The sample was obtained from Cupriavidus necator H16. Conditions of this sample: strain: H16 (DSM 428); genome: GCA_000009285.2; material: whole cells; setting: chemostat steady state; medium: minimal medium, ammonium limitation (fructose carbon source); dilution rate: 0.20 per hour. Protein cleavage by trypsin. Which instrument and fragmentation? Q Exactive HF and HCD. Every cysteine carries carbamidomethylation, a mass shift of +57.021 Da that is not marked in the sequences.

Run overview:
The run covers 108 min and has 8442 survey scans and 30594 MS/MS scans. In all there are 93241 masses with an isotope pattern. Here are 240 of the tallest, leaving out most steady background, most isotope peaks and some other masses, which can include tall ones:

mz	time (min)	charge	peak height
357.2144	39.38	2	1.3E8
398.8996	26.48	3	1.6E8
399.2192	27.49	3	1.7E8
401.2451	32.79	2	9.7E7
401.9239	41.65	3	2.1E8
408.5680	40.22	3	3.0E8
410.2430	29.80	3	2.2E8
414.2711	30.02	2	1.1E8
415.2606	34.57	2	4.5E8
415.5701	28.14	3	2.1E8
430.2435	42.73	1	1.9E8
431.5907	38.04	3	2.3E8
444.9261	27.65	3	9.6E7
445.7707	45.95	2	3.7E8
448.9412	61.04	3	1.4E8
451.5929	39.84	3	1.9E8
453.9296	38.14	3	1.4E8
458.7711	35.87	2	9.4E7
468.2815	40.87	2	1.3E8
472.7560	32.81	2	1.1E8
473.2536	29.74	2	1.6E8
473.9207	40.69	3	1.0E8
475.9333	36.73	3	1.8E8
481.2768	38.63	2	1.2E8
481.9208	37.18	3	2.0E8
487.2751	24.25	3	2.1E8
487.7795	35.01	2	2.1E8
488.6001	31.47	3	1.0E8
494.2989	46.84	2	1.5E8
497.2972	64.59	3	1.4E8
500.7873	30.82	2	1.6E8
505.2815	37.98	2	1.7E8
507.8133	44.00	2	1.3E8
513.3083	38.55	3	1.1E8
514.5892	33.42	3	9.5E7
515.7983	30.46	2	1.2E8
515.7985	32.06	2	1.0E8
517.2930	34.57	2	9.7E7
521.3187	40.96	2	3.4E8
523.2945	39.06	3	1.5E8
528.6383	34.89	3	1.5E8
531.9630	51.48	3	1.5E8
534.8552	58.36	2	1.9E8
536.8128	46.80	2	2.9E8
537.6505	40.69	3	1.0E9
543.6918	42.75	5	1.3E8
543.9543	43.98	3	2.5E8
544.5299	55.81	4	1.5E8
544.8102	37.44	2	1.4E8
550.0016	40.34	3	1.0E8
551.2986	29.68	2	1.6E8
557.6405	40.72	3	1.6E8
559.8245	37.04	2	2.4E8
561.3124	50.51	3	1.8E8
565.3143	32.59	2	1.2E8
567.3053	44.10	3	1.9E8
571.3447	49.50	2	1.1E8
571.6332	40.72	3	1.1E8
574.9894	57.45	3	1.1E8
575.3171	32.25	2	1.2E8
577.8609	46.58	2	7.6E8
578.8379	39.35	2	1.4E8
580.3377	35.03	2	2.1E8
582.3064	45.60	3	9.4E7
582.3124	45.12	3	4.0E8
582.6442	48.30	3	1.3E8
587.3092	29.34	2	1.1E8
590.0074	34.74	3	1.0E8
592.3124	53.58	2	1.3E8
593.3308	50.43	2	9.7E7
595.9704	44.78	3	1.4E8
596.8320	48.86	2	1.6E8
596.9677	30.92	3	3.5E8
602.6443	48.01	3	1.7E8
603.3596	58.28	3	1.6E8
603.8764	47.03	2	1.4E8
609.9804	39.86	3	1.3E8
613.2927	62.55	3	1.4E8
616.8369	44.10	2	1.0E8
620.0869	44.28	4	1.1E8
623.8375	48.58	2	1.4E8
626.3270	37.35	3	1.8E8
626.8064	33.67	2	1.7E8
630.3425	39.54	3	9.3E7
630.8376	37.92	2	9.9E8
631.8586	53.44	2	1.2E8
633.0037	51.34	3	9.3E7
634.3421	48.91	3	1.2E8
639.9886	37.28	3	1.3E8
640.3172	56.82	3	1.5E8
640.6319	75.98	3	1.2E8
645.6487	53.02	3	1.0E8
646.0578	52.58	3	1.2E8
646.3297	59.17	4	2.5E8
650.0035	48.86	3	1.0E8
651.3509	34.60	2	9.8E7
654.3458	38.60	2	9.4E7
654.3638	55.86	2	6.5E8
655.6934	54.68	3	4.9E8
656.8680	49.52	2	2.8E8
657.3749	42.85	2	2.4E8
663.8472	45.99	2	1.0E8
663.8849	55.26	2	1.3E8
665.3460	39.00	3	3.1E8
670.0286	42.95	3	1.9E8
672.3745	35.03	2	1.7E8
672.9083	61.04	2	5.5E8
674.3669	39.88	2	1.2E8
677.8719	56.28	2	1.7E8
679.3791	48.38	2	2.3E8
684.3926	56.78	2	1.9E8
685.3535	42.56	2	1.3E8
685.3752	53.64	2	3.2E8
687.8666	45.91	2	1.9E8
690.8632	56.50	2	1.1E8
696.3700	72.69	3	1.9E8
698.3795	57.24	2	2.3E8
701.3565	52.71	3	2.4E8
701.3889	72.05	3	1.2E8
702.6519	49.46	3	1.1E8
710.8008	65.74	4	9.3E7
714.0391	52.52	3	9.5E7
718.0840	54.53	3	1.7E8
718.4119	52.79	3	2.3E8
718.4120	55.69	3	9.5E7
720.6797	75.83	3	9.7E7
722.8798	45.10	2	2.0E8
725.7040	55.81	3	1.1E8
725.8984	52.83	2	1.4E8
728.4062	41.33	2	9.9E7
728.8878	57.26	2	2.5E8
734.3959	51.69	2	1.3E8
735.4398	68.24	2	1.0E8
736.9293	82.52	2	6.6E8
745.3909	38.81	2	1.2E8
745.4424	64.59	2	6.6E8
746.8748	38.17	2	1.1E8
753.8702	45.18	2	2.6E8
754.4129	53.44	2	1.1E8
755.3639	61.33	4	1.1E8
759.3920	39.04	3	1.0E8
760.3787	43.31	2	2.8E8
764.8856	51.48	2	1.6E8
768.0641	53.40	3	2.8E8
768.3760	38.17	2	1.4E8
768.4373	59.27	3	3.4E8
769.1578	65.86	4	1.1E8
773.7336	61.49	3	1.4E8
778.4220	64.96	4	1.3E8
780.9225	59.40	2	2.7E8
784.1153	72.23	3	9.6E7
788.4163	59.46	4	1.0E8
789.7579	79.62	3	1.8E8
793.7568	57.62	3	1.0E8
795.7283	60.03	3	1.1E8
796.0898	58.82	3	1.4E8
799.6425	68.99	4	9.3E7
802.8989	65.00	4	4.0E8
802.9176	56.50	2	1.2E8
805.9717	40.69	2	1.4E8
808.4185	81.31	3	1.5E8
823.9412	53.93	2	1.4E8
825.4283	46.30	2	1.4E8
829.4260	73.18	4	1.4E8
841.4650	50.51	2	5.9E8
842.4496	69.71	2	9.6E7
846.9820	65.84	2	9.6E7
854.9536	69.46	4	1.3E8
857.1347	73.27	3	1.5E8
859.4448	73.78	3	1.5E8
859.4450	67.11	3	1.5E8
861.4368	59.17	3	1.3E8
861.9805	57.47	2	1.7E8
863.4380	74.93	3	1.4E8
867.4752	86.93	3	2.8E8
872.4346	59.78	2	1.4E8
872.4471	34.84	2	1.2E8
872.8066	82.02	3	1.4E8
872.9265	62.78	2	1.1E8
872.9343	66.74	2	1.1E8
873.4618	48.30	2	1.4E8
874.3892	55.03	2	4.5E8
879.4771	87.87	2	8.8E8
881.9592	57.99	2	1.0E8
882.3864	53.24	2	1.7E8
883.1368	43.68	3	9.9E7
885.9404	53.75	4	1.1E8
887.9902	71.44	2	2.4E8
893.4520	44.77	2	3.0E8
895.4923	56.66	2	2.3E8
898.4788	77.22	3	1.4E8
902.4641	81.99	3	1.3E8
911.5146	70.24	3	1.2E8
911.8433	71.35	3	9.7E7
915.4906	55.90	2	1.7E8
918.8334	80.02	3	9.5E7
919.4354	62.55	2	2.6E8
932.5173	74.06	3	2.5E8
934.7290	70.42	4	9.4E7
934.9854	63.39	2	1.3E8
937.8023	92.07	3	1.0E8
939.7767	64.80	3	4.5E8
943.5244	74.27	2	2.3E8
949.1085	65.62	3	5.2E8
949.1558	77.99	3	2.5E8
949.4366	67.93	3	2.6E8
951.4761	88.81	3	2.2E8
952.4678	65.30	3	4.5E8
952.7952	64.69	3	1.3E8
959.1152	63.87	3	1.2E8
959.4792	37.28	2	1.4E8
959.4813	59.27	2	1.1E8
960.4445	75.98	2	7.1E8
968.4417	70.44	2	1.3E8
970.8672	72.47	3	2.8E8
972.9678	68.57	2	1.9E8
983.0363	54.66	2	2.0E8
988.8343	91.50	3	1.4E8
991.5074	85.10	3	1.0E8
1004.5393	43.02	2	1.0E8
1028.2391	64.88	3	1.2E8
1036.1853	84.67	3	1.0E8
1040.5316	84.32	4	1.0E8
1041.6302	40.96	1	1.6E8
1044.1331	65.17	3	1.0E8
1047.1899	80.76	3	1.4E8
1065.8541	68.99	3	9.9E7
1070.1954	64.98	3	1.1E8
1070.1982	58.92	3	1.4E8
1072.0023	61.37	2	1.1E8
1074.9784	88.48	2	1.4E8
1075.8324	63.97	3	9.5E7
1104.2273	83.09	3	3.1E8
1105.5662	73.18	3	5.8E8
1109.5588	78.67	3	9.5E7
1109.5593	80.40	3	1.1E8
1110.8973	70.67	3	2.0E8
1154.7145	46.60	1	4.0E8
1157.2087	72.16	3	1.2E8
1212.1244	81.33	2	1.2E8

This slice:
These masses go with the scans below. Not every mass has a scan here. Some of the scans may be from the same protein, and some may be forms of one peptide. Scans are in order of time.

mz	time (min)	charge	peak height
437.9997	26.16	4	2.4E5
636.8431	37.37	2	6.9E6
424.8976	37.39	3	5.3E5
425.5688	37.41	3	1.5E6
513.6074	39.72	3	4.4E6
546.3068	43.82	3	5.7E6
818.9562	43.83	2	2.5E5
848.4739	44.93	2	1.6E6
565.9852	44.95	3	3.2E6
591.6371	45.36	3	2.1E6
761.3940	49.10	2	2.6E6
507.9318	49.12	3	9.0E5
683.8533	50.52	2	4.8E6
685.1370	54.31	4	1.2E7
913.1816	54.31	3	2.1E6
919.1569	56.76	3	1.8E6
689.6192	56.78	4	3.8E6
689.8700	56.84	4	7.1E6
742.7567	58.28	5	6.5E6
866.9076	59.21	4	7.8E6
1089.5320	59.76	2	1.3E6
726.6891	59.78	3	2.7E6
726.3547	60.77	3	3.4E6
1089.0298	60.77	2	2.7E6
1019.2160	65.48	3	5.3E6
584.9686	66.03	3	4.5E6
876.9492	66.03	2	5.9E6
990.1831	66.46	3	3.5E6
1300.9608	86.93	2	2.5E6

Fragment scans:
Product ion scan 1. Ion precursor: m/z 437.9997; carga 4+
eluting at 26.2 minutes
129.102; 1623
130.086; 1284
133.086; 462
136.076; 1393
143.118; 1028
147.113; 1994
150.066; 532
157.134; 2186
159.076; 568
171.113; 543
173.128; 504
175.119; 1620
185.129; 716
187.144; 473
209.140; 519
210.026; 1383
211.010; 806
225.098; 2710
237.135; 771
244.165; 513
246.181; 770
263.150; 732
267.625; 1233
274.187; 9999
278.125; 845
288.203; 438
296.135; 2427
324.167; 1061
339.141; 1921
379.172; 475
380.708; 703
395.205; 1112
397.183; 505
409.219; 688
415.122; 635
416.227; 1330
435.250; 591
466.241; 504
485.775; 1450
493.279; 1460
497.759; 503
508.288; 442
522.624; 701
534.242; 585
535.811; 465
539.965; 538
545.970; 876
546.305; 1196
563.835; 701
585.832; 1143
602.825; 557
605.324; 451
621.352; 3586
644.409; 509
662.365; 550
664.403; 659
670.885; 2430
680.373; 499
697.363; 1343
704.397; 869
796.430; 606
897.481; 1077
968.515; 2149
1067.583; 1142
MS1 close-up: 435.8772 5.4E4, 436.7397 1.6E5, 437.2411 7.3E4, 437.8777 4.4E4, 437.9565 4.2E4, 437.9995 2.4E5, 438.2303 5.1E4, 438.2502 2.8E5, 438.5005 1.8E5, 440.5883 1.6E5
Annotation:
175.119  y1
274.187  y2
435.250  y7++
485.775  y8++
585.832  y10++
621.352  y11++
670.885  y12++
493.279  y13+++
545.970  y15+++
185.129  b2
409.219  b4
508.288  b5
680.373  b7
662.365  b7-H2O
157.134  a2
244.165  a3
278.125  int ASH-H2O
296.135  int ASH
324.167  int SHV
395.205  int ASHV
546.305  y15+++ iso1
Candidates, best first:
* IASHVATVTLNRPDVR | 99%
Protein: Enoyl-CoA hydratase/carnithine racemase (H16_A0179, Q0KF90)

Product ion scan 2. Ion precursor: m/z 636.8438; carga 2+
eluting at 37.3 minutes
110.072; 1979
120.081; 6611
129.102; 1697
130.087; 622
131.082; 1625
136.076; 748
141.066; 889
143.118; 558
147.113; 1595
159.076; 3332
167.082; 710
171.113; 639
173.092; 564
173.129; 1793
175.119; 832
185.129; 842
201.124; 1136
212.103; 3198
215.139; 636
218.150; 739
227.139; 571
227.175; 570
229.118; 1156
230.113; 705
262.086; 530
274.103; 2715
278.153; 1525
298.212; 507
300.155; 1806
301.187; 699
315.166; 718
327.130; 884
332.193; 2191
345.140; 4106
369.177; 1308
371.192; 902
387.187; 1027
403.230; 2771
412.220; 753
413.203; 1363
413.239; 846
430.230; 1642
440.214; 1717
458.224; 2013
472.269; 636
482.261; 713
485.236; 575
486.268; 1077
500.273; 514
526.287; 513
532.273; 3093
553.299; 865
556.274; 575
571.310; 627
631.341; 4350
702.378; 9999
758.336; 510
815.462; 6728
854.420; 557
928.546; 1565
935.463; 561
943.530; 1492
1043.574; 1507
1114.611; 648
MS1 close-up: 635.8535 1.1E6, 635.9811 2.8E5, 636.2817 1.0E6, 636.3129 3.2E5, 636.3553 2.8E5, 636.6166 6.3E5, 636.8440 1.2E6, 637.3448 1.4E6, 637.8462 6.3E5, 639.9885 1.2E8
Annotation:
147.113  y1
218.150  y2
332.193  y3
403.230  y4
532.273  y5
631.341  y6
702.378  y7
815.462  y8
928.546  y9
1043.574  y10
1114.611  y11
159.076  b2
230.113  b3
345.140  b4
458.224  b5
571.310  b6
129.102  y1-H2O
130.087  y1-NH3
201.124  y2-NH3
315.166  y3-NH3
141.066  b2-H2O
212.103  b3-H2O
327.130  b4-H2O
440.214  b5-H2O
553.299  b6-H2O
131.082  a2
430.230  a5
143.118  int AV-CO
171.113  int AV
185.129  int LA
227.175  int LL
229.118  int DL
274.103  int SAD
298.212  int LLA
300.155  int ADL
371.192  int AVEA
387.187  int SADL
413.239  int ADLL
Candidates, best first:
* ASADLLAVEANAK | 99%
Protein: Pantothenate synthetase (panC, Q0K7I6)

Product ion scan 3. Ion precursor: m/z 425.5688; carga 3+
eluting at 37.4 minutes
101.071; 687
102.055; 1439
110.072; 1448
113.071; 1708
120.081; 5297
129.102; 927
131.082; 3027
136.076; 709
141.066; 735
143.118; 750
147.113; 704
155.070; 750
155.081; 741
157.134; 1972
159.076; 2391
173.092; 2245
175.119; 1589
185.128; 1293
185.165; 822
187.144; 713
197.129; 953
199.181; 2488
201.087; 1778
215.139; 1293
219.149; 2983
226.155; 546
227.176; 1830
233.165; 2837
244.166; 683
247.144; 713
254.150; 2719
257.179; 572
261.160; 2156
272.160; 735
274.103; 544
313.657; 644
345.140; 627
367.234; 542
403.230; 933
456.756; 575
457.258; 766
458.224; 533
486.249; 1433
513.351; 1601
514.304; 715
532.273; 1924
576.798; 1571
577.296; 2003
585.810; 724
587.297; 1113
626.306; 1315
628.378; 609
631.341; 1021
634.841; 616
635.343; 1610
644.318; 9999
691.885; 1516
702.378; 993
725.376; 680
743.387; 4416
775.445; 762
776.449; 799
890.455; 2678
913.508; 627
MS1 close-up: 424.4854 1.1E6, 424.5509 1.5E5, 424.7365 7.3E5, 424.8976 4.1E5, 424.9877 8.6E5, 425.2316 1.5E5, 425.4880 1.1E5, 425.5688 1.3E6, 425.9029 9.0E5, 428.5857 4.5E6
Annotation:
147.113  y1
403.230  y4
532.273  y5
631.341  y6
702.378  y7
159.076  b2
345.140  b4
458.224  b5
129.102  y1-H2O
141.066  b2-H2O
131.082  a2
102.055  imm(E)
Candidates, best first:
* ASADLLAVEANAK picked at isotope +2 | 90%
Protein: Pantothenate synthetase (panC, Q0K7I6)

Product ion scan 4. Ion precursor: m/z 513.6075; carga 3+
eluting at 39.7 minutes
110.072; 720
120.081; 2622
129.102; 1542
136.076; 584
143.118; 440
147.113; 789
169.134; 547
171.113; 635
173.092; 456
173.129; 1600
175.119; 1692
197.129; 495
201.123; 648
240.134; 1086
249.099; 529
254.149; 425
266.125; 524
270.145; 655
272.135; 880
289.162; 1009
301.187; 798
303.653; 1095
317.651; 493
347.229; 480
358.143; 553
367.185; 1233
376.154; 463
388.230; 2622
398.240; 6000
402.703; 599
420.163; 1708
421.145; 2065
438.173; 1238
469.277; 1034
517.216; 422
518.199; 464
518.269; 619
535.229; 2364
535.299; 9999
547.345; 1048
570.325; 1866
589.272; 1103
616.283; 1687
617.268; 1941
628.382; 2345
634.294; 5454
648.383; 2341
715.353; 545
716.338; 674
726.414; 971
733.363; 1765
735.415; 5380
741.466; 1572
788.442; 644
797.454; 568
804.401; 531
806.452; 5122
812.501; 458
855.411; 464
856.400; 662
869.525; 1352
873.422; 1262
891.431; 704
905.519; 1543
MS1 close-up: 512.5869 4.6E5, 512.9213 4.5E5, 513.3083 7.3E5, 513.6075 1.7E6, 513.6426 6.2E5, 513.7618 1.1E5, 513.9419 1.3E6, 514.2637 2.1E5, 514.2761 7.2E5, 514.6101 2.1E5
Annotation:
175.119  y1
289.162  y2
388.230  y3
535.299  y4
648.383  y5
735.415  y6
806.452  y7
905.519  y8
266.125  b2
438.173  b4
535.229  b5
634.294  b6
317.651  b6++
733.363  b7
367.185  b7++
804.401  b8
402.703  b8++
891.431  b9
272.135  y2-NH3
518.269  y4-NH3
788.442  y7-H2O
249.099  b2-NH3
420.163  b4-H2O
421.145  b4-NH3
517.216  b5-H2O
518.199  b5-NH3
616.283  b6-H2O
617.268  b6-NH3
715.353  b7-H2O
716.338  b7-NH3
873.422  b9-H2O
143.118  int VA-CO
169.134  int PV-CO
171.113  int VA
173.129  int SI-CO
197.129  int PV
201.123  int SI
110.072  imm(H)
120.081  imm(F)
Candidates, best first:
* QHGDPVVASIFVNR | 99%
Protein: Pantothenate synthetase (panC, Q0K7I6)
Likely interfering peptide: KPVVGFIAGVTAPPGK [z=3] - y1 147.113, y3 301.187, y4 398.240, y5 469.277, y6 570.325, b6 628.382, y8 726.414, b7 741.466, y9 797.454, b8 812.501, b9 869.525

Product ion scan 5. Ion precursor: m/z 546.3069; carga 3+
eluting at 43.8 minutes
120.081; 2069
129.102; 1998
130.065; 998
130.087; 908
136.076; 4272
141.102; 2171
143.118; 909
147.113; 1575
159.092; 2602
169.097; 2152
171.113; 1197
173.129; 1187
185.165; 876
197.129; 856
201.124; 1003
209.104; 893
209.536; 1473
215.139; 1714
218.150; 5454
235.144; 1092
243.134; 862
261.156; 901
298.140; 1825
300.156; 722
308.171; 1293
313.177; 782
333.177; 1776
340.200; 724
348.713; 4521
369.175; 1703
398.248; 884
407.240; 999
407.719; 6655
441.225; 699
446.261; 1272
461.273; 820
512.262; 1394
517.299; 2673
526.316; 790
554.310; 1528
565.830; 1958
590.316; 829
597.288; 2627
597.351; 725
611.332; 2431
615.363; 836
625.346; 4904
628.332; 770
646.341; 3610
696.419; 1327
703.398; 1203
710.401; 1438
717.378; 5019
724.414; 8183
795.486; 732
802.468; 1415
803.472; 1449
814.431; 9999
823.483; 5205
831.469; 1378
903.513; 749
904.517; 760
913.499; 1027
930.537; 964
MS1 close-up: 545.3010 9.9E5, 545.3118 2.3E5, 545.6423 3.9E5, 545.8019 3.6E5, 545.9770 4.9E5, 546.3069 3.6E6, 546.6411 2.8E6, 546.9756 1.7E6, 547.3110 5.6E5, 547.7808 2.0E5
Annotation:
147.113  y1
218.150  y2
333.177  y3
446.261  y4
517.299  y5
646.341  y6
717.378  y7
814.431  y8
407.719  y8++
913.499  y9
171.113  b2
554.310  b5
625.346  b6
313.177  b6++
724.414  b7
823.483  b8
129.102  y1-H2O
130.087  y1-NH3
201.124  y2-NH3
628.332  y6-H2O
143.118  a2
526.316  a5
597.351  a6
696.419  a7
795.486  a8
141.102  int PA-CO
169.097  int PA
197.129  int VP
209.104  int HA
298.140  int PAE
300.156  int ALD
308.171  int VHA
369.175  int PAEA
407.240  int VHAV
441.225  int GFVH
597.288  int PAEALD
120.081  imm(F)
Candidates, best first:
* LGFVHAVVPAEALDAK | 99%
Protein: Enoyl-CoA hydratase/carnithine racemase (H16_A0179, Q0KF90)

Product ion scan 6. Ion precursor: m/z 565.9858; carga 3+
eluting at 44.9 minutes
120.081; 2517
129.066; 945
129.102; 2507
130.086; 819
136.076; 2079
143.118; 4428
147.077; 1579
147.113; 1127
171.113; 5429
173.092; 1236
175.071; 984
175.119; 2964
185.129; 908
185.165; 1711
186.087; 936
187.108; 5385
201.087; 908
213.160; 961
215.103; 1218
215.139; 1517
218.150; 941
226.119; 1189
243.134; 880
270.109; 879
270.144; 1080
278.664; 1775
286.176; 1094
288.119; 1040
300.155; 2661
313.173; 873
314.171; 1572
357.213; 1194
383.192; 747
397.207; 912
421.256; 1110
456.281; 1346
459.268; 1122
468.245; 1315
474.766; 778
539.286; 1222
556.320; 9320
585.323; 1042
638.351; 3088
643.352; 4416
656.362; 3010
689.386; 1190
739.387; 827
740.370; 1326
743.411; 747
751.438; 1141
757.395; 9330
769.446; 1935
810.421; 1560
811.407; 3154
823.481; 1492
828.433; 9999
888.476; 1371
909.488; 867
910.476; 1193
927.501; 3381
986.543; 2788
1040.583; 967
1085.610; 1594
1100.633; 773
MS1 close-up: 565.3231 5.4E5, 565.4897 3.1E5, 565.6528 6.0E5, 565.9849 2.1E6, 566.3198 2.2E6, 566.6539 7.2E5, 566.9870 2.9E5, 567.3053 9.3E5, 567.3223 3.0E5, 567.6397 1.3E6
Annotation:
175.119  y1
459.268  y4
556.320  y5
278.664  y5++
643.352  y6
757.395  y7
828.433  y8
927.501  y9
1040.583  y10
171.113  b2
300.155  b3
585.323  b6
656.362  b7
769.446  b8
313.173  y6-H2O++
739.387  y7-H2O
740.370  y7-NH3
810.421  y8-H2O
811.407  y8-NH3
909.488  y9-H2O
910.476  y9-NH3
638.351  b7-H2O
751.438  b8-H2O
143.118  a2
173.092  int AT
185.129  int LA
185.165  int LV-CO
186.087  int AN
201.087  int AE
213.160  int LV
215.139  int EL-CO
243.134  int EL
286.176  int LAT
314.171  int AEL
357.213  int LATA
Candidates, best first:
* VAELATALVANSPNAVR | 99%
Protein: Enoyl-CoA hydratase/carnithine racemase (H16_A0179, Q0KF90)

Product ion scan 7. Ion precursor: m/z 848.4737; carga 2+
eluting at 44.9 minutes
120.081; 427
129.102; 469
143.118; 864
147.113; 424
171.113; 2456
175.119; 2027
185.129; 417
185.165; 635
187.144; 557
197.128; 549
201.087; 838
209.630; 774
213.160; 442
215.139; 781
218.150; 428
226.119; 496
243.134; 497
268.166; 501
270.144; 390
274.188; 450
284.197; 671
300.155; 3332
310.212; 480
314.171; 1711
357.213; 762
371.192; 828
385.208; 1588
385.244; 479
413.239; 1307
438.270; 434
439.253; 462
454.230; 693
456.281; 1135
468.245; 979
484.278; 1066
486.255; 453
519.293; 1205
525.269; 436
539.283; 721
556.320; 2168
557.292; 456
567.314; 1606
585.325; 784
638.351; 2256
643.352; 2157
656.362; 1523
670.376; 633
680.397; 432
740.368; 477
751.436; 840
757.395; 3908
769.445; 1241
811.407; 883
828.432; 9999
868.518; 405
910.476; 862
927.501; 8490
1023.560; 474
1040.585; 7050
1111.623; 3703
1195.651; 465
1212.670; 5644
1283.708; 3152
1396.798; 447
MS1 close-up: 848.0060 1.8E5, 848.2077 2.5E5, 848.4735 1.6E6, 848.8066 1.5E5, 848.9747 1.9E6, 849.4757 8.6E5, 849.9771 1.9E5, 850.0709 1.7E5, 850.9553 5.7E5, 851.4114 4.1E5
Same neutral mass as scan 6, in a different charge state and at about the same time. Recurring here: that scan's b8, y1, y5, y6, y7, y8, y9 and y10.
Annotation:
175.119  y1
274.188  y2
556.320  y5
643.352  y6
757.395  y7
828.432  y8
927.501  y9
1040.585  y10
1111.623  y11
1212.670  y12
1283.708  y13
1396.798  y14
171.113  b2
300.155  b3
413.239  b4
484.278  b5
585.325  b6
656.362  b7
769.445  b8
868.518  b9
740.368  y7-NH3
811.407  y8-NH3
910.476  y9-NH3
1023.560  y10-NH3
1195.651  y12-NH3
567.314  b6-H2O
638.351  b7-H2O
751.436  b8-H2O
143.118  a2
385.244  a4
456.281  a5
185.129  int LA
185.165  int LV-CO
201.087  int AE
213.160  int LV
215.139  int EL-CO
243.134  int EL
284.197  int ALV
314.171  int AEL
357.213  int LATA
385.208  int AELA
Candidates, best first:
* VAELATALVANSPNAVR | 99%
Protein: Enoyl-CoA hydratase/carnithine racemase (H16_A0179, Q0KF90)

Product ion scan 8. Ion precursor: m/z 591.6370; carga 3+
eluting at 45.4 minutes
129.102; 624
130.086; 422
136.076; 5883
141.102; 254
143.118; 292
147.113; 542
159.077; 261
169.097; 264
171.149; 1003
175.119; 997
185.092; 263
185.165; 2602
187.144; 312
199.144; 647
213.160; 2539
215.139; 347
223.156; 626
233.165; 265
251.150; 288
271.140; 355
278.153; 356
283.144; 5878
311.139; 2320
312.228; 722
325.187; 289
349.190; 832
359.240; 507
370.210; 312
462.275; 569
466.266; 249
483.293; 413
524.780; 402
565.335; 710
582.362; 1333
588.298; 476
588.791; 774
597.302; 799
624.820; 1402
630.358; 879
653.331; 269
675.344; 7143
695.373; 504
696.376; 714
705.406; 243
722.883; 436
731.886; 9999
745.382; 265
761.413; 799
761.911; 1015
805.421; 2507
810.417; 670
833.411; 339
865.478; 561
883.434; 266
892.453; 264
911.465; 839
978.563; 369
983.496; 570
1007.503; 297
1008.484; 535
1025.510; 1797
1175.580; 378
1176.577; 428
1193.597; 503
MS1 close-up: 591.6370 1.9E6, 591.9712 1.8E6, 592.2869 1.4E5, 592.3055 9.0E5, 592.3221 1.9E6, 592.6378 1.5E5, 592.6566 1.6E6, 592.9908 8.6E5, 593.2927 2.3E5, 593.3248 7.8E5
Annotation:
175.119  y1
359.240  y3
630.358  y6
745.382  y7
892.453  y8
524.780  y9++
624.820  y11++
675.344  y12++
731.886  y13++
805.421  y14++
311.139  b2
722.883  y13-H2O++
283.144  a2
187.144  int IT-CO
215.139  int IT
136.076  imm(Y)
Candidates, best first:
* YFITAERFDAAEALR | 99%
Protein: Enoyl-CoA hydratase/carnithine racemase (H16_A0179, Q0KF90)
Likely interfering peptide: VLVVGNPANTNAYIAMK [z=3] - y1 147.113, b2 213.160, y2 278.153, b3 312.228, y3 349.190, y4 462.275, b6 582.362, y6 696.376, y7 810.417, y8 911.465, y9 1025.510, y11 1193.597

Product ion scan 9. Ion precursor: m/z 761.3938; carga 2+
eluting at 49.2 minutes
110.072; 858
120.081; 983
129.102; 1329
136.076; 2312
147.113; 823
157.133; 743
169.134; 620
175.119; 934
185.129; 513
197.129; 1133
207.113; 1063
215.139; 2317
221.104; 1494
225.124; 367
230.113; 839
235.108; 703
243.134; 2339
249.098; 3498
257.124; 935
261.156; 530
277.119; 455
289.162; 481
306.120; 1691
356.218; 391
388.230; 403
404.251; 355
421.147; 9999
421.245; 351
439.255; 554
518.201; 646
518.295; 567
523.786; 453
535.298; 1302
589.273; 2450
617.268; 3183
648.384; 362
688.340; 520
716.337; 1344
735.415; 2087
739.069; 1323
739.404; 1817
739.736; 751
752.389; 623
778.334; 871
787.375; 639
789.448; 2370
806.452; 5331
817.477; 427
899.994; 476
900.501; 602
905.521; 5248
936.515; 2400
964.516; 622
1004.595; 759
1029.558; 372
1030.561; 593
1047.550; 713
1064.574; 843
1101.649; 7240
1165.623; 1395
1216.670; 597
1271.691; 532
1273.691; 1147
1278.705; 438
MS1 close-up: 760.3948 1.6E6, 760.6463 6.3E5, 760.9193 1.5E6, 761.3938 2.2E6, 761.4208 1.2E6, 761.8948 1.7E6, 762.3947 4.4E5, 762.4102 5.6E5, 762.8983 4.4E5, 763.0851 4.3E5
Against scan 4, the neutral mass is about 17.03 Da lighter. The peaks in common include scan 4's y1, y2, y3, y4, y5, y6, y7 and y8. Moved by the same mass: that scan's b2 to 249.098, b4 to 421.147, b5 to 518.201, b6 to 617.268, b7 to 716.337.
Annotation:
175.119  y1
289.162  y2
388.230  y3
535.298  y4
648.384  y5
735.415  y6
806.452  y7
905.521  y8
1004.595  y9
1101.649  y10
1216.670  y11
1273.691  y12
249.098  b2
306.120  b3
421.147  b4
518.201  b5
617.268  b6
716.337  b7
787.375  b8
221.104  a2
589.273  a6
688.340  a7
752.389  precursor-H2O++
169.134  int PV-CO
197.129  int PV
110.072  imm(H)
120.081  imm(F)
Candidates, best first:
* [Gln->pyro-Glu]-QHGDPVVASIFVNR | 99%
Protein: Pantothenate synthetase (panC, Q0K7I6)

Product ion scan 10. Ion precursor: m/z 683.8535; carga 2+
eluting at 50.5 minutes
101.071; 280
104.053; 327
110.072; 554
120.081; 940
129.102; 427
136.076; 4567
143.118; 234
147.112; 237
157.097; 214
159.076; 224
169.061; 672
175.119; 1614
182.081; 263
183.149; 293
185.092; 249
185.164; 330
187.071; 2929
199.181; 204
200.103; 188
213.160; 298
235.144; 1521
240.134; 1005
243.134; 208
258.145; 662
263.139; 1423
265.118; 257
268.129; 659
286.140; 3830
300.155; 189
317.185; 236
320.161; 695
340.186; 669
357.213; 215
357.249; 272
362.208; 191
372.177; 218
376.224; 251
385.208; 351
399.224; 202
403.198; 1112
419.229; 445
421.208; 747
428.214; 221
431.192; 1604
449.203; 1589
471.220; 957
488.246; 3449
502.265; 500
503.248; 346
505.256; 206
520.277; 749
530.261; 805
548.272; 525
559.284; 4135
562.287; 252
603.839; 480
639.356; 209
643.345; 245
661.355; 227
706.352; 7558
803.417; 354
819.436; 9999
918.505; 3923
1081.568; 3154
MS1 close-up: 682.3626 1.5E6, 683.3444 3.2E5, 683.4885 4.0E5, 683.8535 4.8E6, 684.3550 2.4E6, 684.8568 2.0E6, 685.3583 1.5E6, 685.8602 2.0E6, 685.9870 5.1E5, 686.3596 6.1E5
Annotation:
175.119  y1
488.246  y4
559.284  y5
706.352  y6
819.436  y7
918.505  y8
1081.568  y9
187.071  b2
286.140  b3
449.203  b4
548.272  b5
661.355  b6
471.220  y4-NH3
169.061  b2-H2O
268.129  b3-H2O
431.192  b4-H2O
530.261  b5-H2O
643.345  b6-H2O
159.076  a2
258.145  a3
421.208  a4
520.277  a5
129.102  int GV-CO
157.097  int GV
185.092  int PS
185.164  int VL-CO
213.160  int VL
235.144  int VY-CO
263.139  int VY
320.161  int GVY
362.208  int VYV
376.224  int YVL
403.198  int FAPS
419.229  int GVYV
120.081  imm(F)
136.076  imm(Y)
Candidates, best first:
* EGVYVLFAPSER | 99%
Protein: Pantothenate synthetase (panC, Q0K7I6)

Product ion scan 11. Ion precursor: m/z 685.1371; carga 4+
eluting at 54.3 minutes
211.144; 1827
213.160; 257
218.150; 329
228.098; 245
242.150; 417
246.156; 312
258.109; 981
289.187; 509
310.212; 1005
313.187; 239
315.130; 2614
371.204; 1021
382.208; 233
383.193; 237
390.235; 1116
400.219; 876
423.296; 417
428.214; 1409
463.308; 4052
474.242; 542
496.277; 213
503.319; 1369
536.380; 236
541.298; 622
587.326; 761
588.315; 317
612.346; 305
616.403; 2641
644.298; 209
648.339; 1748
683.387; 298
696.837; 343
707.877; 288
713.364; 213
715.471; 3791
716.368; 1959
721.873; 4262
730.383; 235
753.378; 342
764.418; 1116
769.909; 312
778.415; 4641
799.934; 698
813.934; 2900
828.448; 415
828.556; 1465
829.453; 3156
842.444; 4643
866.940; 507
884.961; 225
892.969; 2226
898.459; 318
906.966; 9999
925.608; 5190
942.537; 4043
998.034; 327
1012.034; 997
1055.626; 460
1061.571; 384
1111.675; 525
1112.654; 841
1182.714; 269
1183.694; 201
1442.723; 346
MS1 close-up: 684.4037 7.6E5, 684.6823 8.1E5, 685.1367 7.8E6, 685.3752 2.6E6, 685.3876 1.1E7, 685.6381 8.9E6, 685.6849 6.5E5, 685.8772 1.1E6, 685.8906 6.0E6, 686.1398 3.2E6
Annotation:
218.150  y2
289.187  y3
390.235  y4
503.319  y5
616.403  y6
715.471  y7
828.556  y8
925.608  y9
463.308  y9++
1111.675  y11
1182.714  y12
371.204  b3
612.346  b5
683.387  b6
648.339  b11++
721.873  b12++
778.415  b13++
813.934  b14++
842.444  b15++
906.966  b16++
1012.034  b18++
1061.571  b19++
382.208  b7-NH3++
713.364  b12-NH3++
769.909  b13-NH3++
898.459  b16-NH3++
211.144  int PL
213.160  int LV
242.150  int LQ
310.212  int PLV
313.187  int LQA
423.296  int PLVI
536.380  int PLVIL
Candidates, best first:
* RVDLQAPTREEFLAGEPLVILTAAK | 99%
Protein: Pantothenate synthetase (panC, Q0K7I6)
Likely interfering peptide: DAAGILLEINNAR [z=2] - y2 246.156, b3 258.109, b4 315.130, b5 428.214, y4 474.242, b6 541.298, y5 587.326, y6 716.368, y7 829.453, y8 942.537, y9 1055.626

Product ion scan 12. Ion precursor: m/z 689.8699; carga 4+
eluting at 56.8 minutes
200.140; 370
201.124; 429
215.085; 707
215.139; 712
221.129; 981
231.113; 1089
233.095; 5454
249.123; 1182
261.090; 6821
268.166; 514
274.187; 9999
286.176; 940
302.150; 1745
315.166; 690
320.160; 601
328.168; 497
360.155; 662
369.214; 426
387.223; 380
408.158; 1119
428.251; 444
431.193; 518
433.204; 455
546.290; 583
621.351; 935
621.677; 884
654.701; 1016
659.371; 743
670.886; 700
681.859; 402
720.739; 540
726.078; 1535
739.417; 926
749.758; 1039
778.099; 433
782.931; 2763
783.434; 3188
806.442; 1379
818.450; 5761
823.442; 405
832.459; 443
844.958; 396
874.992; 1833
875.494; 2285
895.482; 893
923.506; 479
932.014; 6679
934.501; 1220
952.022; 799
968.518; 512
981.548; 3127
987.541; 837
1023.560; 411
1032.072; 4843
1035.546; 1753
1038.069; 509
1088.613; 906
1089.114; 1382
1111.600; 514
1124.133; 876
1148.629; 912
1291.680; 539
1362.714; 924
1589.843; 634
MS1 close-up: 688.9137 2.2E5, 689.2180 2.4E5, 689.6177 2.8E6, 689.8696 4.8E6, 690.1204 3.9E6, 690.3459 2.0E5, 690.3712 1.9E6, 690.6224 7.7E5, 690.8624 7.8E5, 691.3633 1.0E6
Annotation:
274.187  y2
621.351  y11++
670.886  y12++
739.417  y13++
782.931  y14++
818.450  y15++
874.992  y16++
932.014  y17++
621.677  y17+++
981.548  y18++
654.701  y18+++
1032.072  y19++
1088.613  y20++
726.078  y20+++
1124.133  y21++
749.758  y21+++
783.434  y22+++
832.459  y23+++
261.090  b2
408.158  b3
923.506  y17-NH3++
1023.560  y19-NH3++
233.095  a2
201.124  int TV
215.139  int LT
221.129  int FT-CO
231.113  int FT-H2O
249.123  int FT
268.166  int TAL-H2O
286.176  int TAL
302.150  int FTA-H2O
315.166  int TVN
320.160  int FTA
387.223  int TALT
428.251  int LTVN
875.494  y16++ iso1
1089.114  y20++ iso1
Candidates, best first:
* MEFTALTVNIASHVATVTLNRPDVR picked at isotope +1 | 99%
Protein: Enoyl-CoA hydratase/carnithine racemase (H16_A0179, Q0KF90)

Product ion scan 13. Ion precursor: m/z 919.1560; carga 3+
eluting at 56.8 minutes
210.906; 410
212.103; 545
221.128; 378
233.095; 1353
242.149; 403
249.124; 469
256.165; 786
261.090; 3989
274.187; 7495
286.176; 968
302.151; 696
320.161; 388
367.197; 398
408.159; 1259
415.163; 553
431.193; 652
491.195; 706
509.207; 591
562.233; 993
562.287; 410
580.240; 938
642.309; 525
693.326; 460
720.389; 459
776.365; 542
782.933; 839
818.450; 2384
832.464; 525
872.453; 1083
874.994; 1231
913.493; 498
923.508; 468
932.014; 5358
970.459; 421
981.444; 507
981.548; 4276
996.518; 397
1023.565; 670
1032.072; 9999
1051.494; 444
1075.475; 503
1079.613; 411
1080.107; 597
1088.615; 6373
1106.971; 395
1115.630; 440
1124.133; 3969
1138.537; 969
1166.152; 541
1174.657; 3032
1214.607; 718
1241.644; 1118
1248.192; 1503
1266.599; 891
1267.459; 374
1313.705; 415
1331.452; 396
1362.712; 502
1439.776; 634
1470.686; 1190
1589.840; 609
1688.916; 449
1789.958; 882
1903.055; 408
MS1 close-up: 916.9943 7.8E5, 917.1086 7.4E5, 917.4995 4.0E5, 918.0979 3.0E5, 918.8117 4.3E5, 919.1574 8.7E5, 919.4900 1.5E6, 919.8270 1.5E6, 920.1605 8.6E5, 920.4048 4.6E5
Annotation:
274.187  y2
782.933  y14++
818.450  y15++
874.994  y16++
932.014  y17++
981.548  y18++
1032.072  y19++
1088.615  y20++
1124.133  y21++
1174.657  y22++
1248.192  y23++
832.464  y23+++
261.090  b2
408.159  b3
509.207  b4
580.240  b5
693.326  b6
1241.644  b23++
923.508  y17-NH3++
1023.565  y19-NH3++
1079.613  y20-H2O++
1080.107  y20-NH3++
1166.152  y22-NH3++
491.195  b4-H2O
562.233  b5-H2O
776.365  b7-H2O
233.095  a2
221.128  int FT-CO
249.124  int FT
286.176  int TAL
302.151  int FTA-H2O
320.161  int FTA
Candidates, best first:
* MEFTALTVNIASHVATVTLNRPDVR | 90%
Protein: Enoyl-CoA hydratase/carnithine racemase (H16_A0179, Q0KF90)
Likely interfering peptide: ALALGFQSDASFDEVIR [z=2] - b3 256.165, y10 1138.537, y11 1266.599, y13 1470.686

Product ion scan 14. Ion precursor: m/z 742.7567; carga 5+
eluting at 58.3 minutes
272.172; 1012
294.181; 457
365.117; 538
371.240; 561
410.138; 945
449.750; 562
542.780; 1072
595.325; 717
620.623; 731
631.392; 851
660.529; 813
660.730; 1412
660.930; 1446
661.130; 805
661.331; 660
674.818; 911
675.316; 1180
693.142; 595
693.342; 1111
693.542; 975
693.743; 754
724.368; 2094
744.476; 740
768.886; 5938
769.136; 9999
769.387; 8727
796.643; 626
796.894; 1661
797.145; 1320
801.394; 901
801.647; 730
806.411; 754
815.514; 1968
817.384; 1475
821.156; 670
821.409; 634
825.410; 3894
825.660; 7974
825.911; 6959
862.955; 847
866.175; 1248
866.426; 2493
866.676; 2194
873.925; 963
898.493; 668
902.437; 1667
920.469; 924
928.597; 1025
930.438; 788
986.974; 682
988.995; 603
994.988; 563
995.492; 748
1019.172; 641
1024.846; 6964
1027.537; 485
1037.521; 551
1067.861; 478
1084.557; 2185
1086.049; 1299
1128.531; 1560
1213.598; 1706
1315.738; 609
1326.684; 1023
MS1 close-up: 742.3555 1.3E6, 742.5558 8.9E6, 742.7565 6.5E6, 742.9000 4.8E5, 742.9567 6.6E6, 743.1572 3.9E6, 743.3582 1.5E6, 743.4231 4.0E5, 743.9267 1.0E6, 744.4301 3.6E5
Annotation:
294.181  y2
595.325  y5
898.493  y7
449.750  y7++
1027.537  y8
1084.557  y9
542.780  y9++
1213.598  y10
1326.684  y11
806.411  y14++
862.955  y15++
920.469  y16++
988.995  y17++
1037.521  y18++
1086.049  y19++
724.368  y19+++
1024.846  y26+++
1067.861  y27+++
660.529  y28^5
693.142  y29^5
410.138  b3
769.387  y13-NH3++
660.730  y28^5 iso1
660.930  y28^5 iso2
661.130  y28^5 iso3
693.342  y29^5 iso1
693.542  y29^5 iso2
693.743  y29^5 iso3
Candidates, best first:
* DMYPEPQEYRVEPPHDLGDILEGEFRPGFFK picked at isotope +2 | 99%
Protein: Pantothenate synthetase (panC, Q0K7I6)

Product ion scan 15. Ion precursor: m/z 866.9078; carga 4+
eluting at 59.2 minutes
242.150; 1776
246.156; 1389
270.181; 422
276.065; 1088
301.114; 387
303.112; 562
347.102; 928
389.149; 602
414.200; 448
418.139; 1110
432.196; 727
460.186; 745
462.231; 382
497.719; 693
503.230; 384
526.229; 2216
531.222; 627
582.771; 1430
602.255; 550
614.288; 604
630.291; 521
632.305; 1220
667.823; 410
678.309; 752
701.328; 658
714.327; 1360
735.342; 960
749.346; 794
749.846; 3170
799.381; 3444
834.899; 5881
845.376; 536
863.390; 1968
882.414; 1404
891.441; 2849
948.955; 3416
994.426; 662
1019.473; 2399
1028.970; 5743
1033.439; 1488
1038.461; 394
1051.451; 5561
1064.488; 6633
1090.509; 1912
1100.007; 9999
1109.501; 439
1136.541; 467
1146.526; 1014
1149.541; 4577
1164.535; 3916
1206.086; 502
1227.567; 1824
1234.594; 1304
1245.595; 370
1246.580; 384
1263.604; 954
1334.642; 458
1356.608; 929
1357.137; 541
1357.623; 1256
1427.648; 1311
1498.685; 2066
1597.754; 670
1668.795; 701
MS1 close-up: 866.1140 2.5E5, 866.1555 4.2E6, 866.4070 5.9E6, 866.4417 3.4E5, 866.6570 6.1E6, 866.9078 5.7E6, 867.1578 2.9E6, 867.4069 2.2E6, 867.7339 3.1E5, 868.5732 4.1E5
Annotation:
246.156  y2
462.231  y4
735.342  y6
882.414  y7
1019.473  y8
1090.509  y9
1227.567  y10
614.288  y10++
1356.608  y11
1427.648  y12
714.327  y12++
1498.685  y13
749.846  y13++
1597.754  y14
799.381  y14++
1668.795  y15
834.899  y15++
891.441  y16++
948.955  y17++
1028.970  y18++
1064.488  y19++
1100.007  y20++
1149.541  y21++
1206.086  y22++
1234.594  y23++
1357.137  y26++
242.150  b2
414.200  b4
678.309  b6
749.346  b7
863.390  b9
994.426  b10
1051.451  b11
1164.535  b12
1263.604  b13
1334.642  b14
845.376  b9-H2O
1033.439  b11-H2O
1146.526  b12-H2O
1245.595  b13-H2O
1246.580  b13-NH3
1136.541  a12
270.181  int GLV
276.065  int CD
301.114  int QGD
303.112  int AAC
347.102  int ACD
389.149  int CDI
418.139  int AACD
460.186  int ACDI
1357.623  y11 iso1
Candidates, best first:
* IQGDTYAGGMGLVAACDIAVAAEHAHFCLSEAR picked at isotope +3 | 99%
Protein: Enoyl-CoA hydratase/carnithine racemase (H16_A0179, Q0KF90)

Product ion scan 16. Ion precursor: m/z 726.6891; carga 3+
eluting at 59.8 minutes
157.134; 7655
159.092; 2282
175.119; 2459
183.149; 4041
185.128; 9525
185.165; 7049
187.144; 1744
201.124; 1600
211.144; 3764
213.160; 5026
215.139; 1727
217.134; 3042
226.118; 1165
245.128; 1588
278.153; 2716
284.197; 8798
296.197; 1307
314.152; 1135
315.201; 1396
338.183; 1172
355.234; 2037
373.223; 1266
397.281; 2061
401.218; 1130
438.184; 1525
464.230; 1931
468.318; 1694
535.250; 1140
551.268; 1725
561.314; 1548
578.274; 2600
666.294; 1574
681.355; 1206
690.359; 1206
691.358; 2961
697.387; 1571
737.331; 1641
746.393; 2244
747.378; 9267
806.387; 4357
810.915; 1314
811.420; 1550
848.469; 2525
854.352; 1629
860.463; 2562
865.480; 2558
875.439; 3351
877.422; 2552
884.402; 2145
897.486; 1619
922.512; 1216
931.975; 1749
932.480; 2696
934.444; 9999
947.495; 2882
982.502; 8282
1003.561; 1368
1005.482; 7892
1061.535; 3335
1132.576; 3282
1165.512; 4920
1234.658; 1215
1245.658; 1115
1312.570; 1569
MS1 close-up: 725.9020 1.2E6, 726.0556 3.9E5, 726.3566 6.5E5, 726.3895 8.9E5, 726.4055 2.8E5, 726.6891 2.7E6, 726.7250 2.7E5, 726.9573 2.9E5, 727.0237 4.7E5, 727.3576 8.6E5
Annotation:
278.153  y2
464.230  y3
578.274  y4
691.358  y5
806.387  y6
877.422  y7
934.444  y8
1005.482  y9
1165.512  y10
1312.570  y11
185.128  b2
284.197  b3
397.281  b4
468.318  b5
697.387  b8
865.480  b10
157.134  a2
185.165  int IV-CO
213.160  int IV
226.118  int GPA
159.092  imm(W)
Candidates, best first:
* AIVLAGN[Deamidated]GPAFCAGADLNWMK picked at isotope +1 | 90%
Protein: Enoyl-CoA hydratase/carnithine racemase (H16_A0179, Q0KF90)

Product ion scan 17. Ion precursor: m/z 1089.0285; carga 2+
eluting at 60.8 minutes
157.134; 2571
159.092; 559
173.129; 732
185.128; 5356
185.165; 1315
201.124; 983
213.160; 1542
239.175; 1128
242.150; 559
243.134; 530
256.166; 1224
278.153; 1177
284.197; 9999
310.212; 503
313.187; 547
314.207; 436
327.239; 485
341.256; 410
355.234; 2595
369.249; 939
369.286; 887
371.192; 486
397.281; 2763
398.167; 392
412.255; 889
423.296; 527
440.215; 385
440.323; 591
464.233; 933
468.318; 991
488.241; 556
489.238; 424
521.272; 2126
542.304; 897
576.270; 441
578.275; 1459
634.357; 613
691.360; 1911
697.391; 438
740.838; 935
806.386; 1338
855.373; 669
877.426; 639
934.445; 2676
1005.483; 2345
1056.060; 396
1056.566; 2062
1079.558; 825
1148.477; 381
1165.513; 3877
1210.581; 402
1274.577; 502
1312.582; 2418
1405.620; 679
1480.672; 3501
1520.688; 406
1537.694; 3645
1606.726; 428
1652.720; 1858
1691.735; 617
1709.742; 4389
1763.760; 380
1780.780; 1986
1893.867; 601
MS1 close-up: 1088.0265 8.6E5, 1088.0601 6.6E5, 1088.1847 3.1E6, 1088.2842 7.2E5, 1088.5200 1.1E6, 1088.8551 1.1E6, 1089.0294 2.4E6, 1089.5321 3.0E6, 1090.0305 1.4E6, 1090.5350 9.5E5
Annotation:
278.153  y2
464.233  y3
578.275  y4
691.360  y5
806.386  y6
877.426  y7
934.445  y8
1005.483  y9
1165.513  y10
1312.582  y11
1480.672  y13
740.838  y13++
1537.694  y14
1652.720  y15
1709.742  y16
855.373  y16++
1780.780  y17
1893.867  y18
185.128  b2
284.197  b3
397.281  b4
468.318  b5
697.391  b8
1148.477  y10-NH3
1691.735  y16-H2O
1763.760  y17-NH3
157.134  a2
369.286  a4
440.323  a5
185.165  int IV-CO
213.160  int IV
242.150  int LAG
159.092  imm(W)
Candidates, best first:
* AIVLAGN[Deamidated]GPAFCAGADLNWMK | 99%
Protein: Enoyl-CoA hydratase/carnithine racemase (H16_A0179, Q0KF90)

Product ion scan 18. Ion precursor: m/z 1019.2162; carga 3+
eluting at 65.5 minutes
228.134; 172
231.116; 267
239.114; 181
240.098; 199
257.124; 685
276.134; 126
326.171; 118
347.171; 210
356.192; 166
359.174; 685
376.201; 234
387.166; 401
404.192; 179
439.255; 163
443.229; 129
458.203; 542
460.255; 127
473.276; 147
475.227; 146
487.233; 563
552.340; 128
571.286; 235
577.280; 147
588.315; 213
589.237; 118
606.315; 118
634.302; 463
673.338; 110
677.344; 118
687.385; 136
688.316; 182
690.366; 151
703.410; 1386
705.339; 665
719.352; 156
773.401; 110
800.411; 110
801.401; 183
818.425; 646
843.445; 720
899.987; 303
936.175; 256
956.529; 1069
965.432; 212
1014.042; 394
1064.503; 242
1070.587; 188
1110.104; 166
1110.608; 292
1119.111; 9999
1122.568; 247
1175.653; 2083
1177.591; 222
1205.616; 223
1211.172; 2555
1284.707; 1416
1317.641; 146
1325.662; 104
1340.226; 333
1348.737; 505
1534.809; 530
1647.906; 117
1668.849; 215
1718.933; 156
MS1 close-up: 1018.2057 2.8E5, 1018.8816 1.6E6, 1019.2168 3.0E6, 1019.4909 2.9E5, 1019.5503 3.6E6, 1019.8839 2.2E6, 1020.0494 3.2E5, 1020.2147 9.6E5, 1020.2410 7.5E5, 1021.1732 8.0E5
Annotation:
703.410  y7
843.445  y16++
899.987  y17++
956.529  y18++
1014.042  y19++
1070.587  y20++
1175.653  y22++
1211.172  y23++
1284.707  y24++
1348.737  y25++
231.116  b2
359.174  b3
487.233  b4
634.302  b5
705.339  b6
818.425  b7
1119.111  b20++
1668.849  y16-NH3
1340.226  y25-NH3++
688.316  b6-NH3
800.411  b7-H2O
801.401  b7-NH3
1110.104  b20-H2O++
677.344  a6
228.134  int VQ
257.124  int QQ
276.134  int QF
326.171  int PID
347.171  int QFA
356.192  int VQQ
404.192  int QQF
439.255  int LPID
460.255  int QFAL
475.227  int QQFA
552.340  int PIDII
1110.608  b20-H2O++ iso1
Candidates, best first:
* MVQQFALPIDIIPAETIRAEDGLALSSR picked at isotope +1 | 90%
Protein: Pantothenate synthetase (panC, Q0K7I6)

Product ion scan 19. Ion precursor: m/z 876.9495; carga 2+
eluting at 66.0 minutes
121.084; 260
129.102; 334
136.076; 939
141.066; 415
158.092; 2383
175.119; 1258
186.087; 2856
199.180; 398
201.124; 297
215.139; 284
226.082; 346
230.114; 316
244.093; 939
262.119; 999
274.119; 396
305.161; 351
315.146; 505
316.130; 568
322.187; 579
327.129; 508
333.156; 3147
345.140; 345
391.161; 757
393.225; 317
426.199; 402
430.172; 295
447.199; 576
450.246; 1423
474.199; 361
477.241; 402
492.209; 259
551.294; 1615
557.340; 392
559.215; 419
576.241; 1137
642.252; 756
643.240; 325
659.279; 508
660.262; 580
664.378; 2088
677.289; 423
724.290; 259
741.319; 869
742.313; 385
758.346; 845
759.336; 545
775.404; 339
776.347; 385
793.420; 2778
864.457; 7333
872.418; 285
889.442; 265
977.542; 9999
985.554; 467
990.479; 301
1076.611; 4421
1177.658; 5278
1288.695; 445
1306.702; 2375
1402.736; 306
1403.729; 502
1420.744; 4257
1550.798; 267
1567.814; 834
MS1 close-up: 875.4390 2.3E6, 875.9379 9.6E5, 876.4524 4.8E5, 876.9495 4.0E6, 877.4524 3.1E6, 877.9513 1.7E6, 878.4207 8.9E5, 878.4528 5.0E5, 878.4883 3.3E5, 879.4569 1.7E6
Annotation:
175.119  y1
322.187  y2
393.225  y3
450.246  y4
551.294  y5
664.378  y6
793.420  y7
864.457  y8
977.542  y9
1076.611  y10
1177.658  y11
1306.702  y12
1420.744  y13
1567.814  y14
186.087  b2
333.156  b3
447.199  b4
576.241  b5
677.289  b6
889.442  b8
775.404  y7-H2O
1288.695  y12-H2O
1402.736  y13-H2O
1403.729  y13-NH3
1550.798  y14-NH3
315.146  b3-H2O
316.130  b3-NH3
430.172  b4-NH3
559.215  b5-NH3
659.279  b6-H2O
660.262  b6-NH3
758.346  b7-H2O
759.336  b7-NH3
872.418  b8-NH3
158.092  a2
305.161  a3
201.124  int TV
215.139  int LT
226.082  int NE-H2O
230.114  int TGA
244.093  int NE
262.119  int FN
327.129  int NET-H2O
345.140  int NET
391.161  int FNE
492.209  int FNET
Candidates, best first:
* NAFNETVIAELTGAFR | 99%
Protein: Enoyl-CoA hydratase/carnithine racemase (H16_A0179, Q0KF90)

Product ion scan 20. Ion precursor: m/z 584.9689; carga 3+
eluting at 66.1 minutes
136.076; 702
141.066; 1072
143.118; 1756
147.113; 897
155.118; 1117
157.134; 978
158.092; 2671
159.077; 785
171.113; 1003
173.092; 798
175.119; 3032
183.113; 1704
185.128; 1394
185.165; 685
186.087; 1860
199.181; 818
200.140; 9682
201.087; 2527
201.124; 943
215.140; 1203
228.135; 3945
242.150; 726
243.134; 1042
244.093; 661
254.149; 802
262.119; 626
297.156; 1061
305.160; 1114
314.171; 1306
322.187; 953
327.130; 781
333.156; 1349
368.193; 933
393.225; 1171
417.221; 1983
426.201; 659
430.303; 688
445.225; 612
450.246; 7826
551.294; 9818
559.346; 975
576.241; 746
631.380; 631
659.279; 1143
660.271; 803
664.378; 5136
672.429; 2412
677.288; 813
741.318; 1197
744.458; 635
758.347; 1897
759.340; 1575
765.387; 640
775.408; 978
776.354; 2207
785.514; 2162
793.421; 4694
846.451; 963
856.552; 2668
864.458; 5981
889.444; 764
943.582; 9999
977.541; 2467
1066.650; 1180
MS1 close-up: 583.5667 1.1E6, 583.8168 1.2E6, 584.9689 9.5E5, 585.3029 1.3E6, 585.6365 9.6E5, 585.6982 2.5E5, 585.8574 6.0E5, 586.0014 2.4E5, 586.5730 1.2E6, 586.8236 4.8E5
Same neutral mass as scan 19, in a different charge state and at about the same time. The peaks in common include scan 19's y2, y3, y4, y5, y6, y7, y8 and y9.
Annotation:
175.119  y1
322.187  y2
393.225  y3
450.246  y4
551.294  y5
664.378  y6
793.421  y7
864.458  y8
977.541  y9
186.087  b2
333.156  b3
576.241  b5
677.288  b6
776.354  b7
889.444  b8
775.408  y7-H2O
846.451  y8-H2O
659.279  b6-H2O
758.347  b7-H2O
158.092  a2
305.160  a3
141.066  int TG-H2O
157.134  int IA-CO
159.077  int TG
173.092  int AE-CO
183.113  int TV-H2O
185.128  int IA
201.087  int AE
201.124  int TV
215.140  int LT
243.134  int EL
244.093  int NE
262.119  int FN
314.171  int IAE
Candidates, best first:
* NAFNETVIAELTGAFR | 99%
Protein: Enoyl-CoA hydratase/carnithine racemase (H16_A0179, Q0KF90)

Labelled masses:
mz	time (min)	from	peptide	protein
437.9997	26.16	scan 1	IASHVATVTLNRPDVR	Enoyl-CoA hydratase/carnithine racemase (Q0KF90)
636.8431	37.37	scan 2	ASADLLAVEANAK	panC
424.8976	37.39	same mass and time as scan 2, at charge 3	ASADLLAVEANAK	panC
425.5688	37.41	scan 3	ASADLLAVEANAK picked at isotope +2	panC
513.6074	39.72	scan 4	QHGDPVVASIFVNR	panC
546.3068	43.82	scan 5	LGFVHAVVPAEALDAK	Enoyl-CoA hydratase/carnithine racemase (Q0KF90)
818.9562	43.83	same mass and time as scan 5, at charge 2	LGFVHAVVPAEALDAK	Enoyl-CoA hydratase/carnithine racemase (Q0KF90)
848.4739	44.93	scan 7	VAELATALVANSPNAVR	Enoyl-CoA hydratase/carnithine racemase (Q0KF90)
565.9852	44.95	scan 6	VAELATALVANSPNAVR	Enoyl-CoA hydratase/carnithine racemase (Q0KF90)
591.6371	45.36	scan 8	YFITAERFDAAEALR	Enoyl-CoA hydratase/carnithine racemase (Q0KF90)
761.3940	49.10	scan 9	[Gln->pyro-Glu]-QHGDPVVASIFVNR	panC
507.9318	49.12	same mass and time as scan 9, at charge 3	[Gln->pyro-Glu]-QHGDPVVASIFVNR	panC
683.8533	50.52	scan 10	EGVYVLFAPSER	panC
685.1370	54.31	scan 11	RVDLQAPTREEFLAGEPLVILTAAK	panC
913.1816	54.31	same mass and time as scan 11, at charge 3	RVDLQAPTREEFLAGEPLVILTAAK	panC
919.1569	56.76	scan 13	MEFTALTVNIASHVATVTLNRPDVR	Enoyl-CoA hydratase/carnithine racemase (Q0KF90)
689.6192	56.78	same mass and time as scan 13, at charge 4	MEFTALTVNIASHVATVTLNRPDVR	Enoyl-CoA hydratase/carnithine racemase (Q0KF90)
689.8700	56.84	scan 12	MEFTALTVNIASHVATVTLNRPDVR picked at isotope +1	Enoyl-CoA hydratase/carnithine racemase (Q0KF90)
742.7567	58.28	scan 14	DMYPEPQEYRVEPPHDLGDILEGEFRPGFFK picked at isotope +2	panC
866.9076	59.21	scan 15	IQGDTYAGGMGLVAACDIAVAAEHAHFCLSEAR picked at isotope +3	Enoyl-CoA hydratase/carnithine racemase (Q0KF90)
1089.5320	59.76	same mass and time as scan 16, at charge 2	AIVLAGN[Deamidated]GPAFCAGADLNWMK picked at isotope +1	Enoyl-CoA hydratase/carnithine racemase (Q0KF90)
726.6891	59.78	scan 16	AIVLAGN[Deamidated]GPAFCAGADLNWMK picked at isotope +1	Enoyl-CoA hydratase/carnithine racemase (Q0KF90)
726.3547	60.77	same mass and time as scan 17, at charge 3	AIVLAGN[Deamidated]GPAFCAGADLNWMK	Enoyl-CoA hydratase/carnithine racemase (Q0KF90)
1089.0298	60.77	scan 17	AIVLAGN[Deamidated]GPAFCAGADLNWMK	Enoyl-CoA hydratase/carnithine racemase (Q0KF90)
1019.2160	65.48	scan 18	MVQQFALPIDIIPAETIRAEDGLALSSR picked at isotope +1	panC
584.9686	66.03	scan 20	NAFNETVIAELTGAFR	Enoyl-CoA hydratase/carnithine racemase (Q0KF90)
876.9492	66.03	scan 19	NAFNETVIAELTGAFR	Enoyl-CoA hydratase/carnithine racemase (Q0KF90)
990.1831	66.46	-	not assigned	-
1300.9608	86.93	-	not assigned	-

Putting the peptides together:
- Scans 1, 5, 6, 7, 8, 12, 13, 15, 16, 17, 19 and 20: 8 peptides of Enoyl-CoA hydratase/carnithine racemase (H16_A0179, Q0KF90). These scans cover residues 1-41, 51-71, 106-138 and 162-209 of its 262 residues.
- Scans 2, 3, 4, 9, 10, 11, 14 and 18: 6 peptides of Pantothenate synthetase (panC, Q0K7I6). These scans cover residues 42-55, 81-123, 157-184, 216-228 and 246-270 of its 282 residues.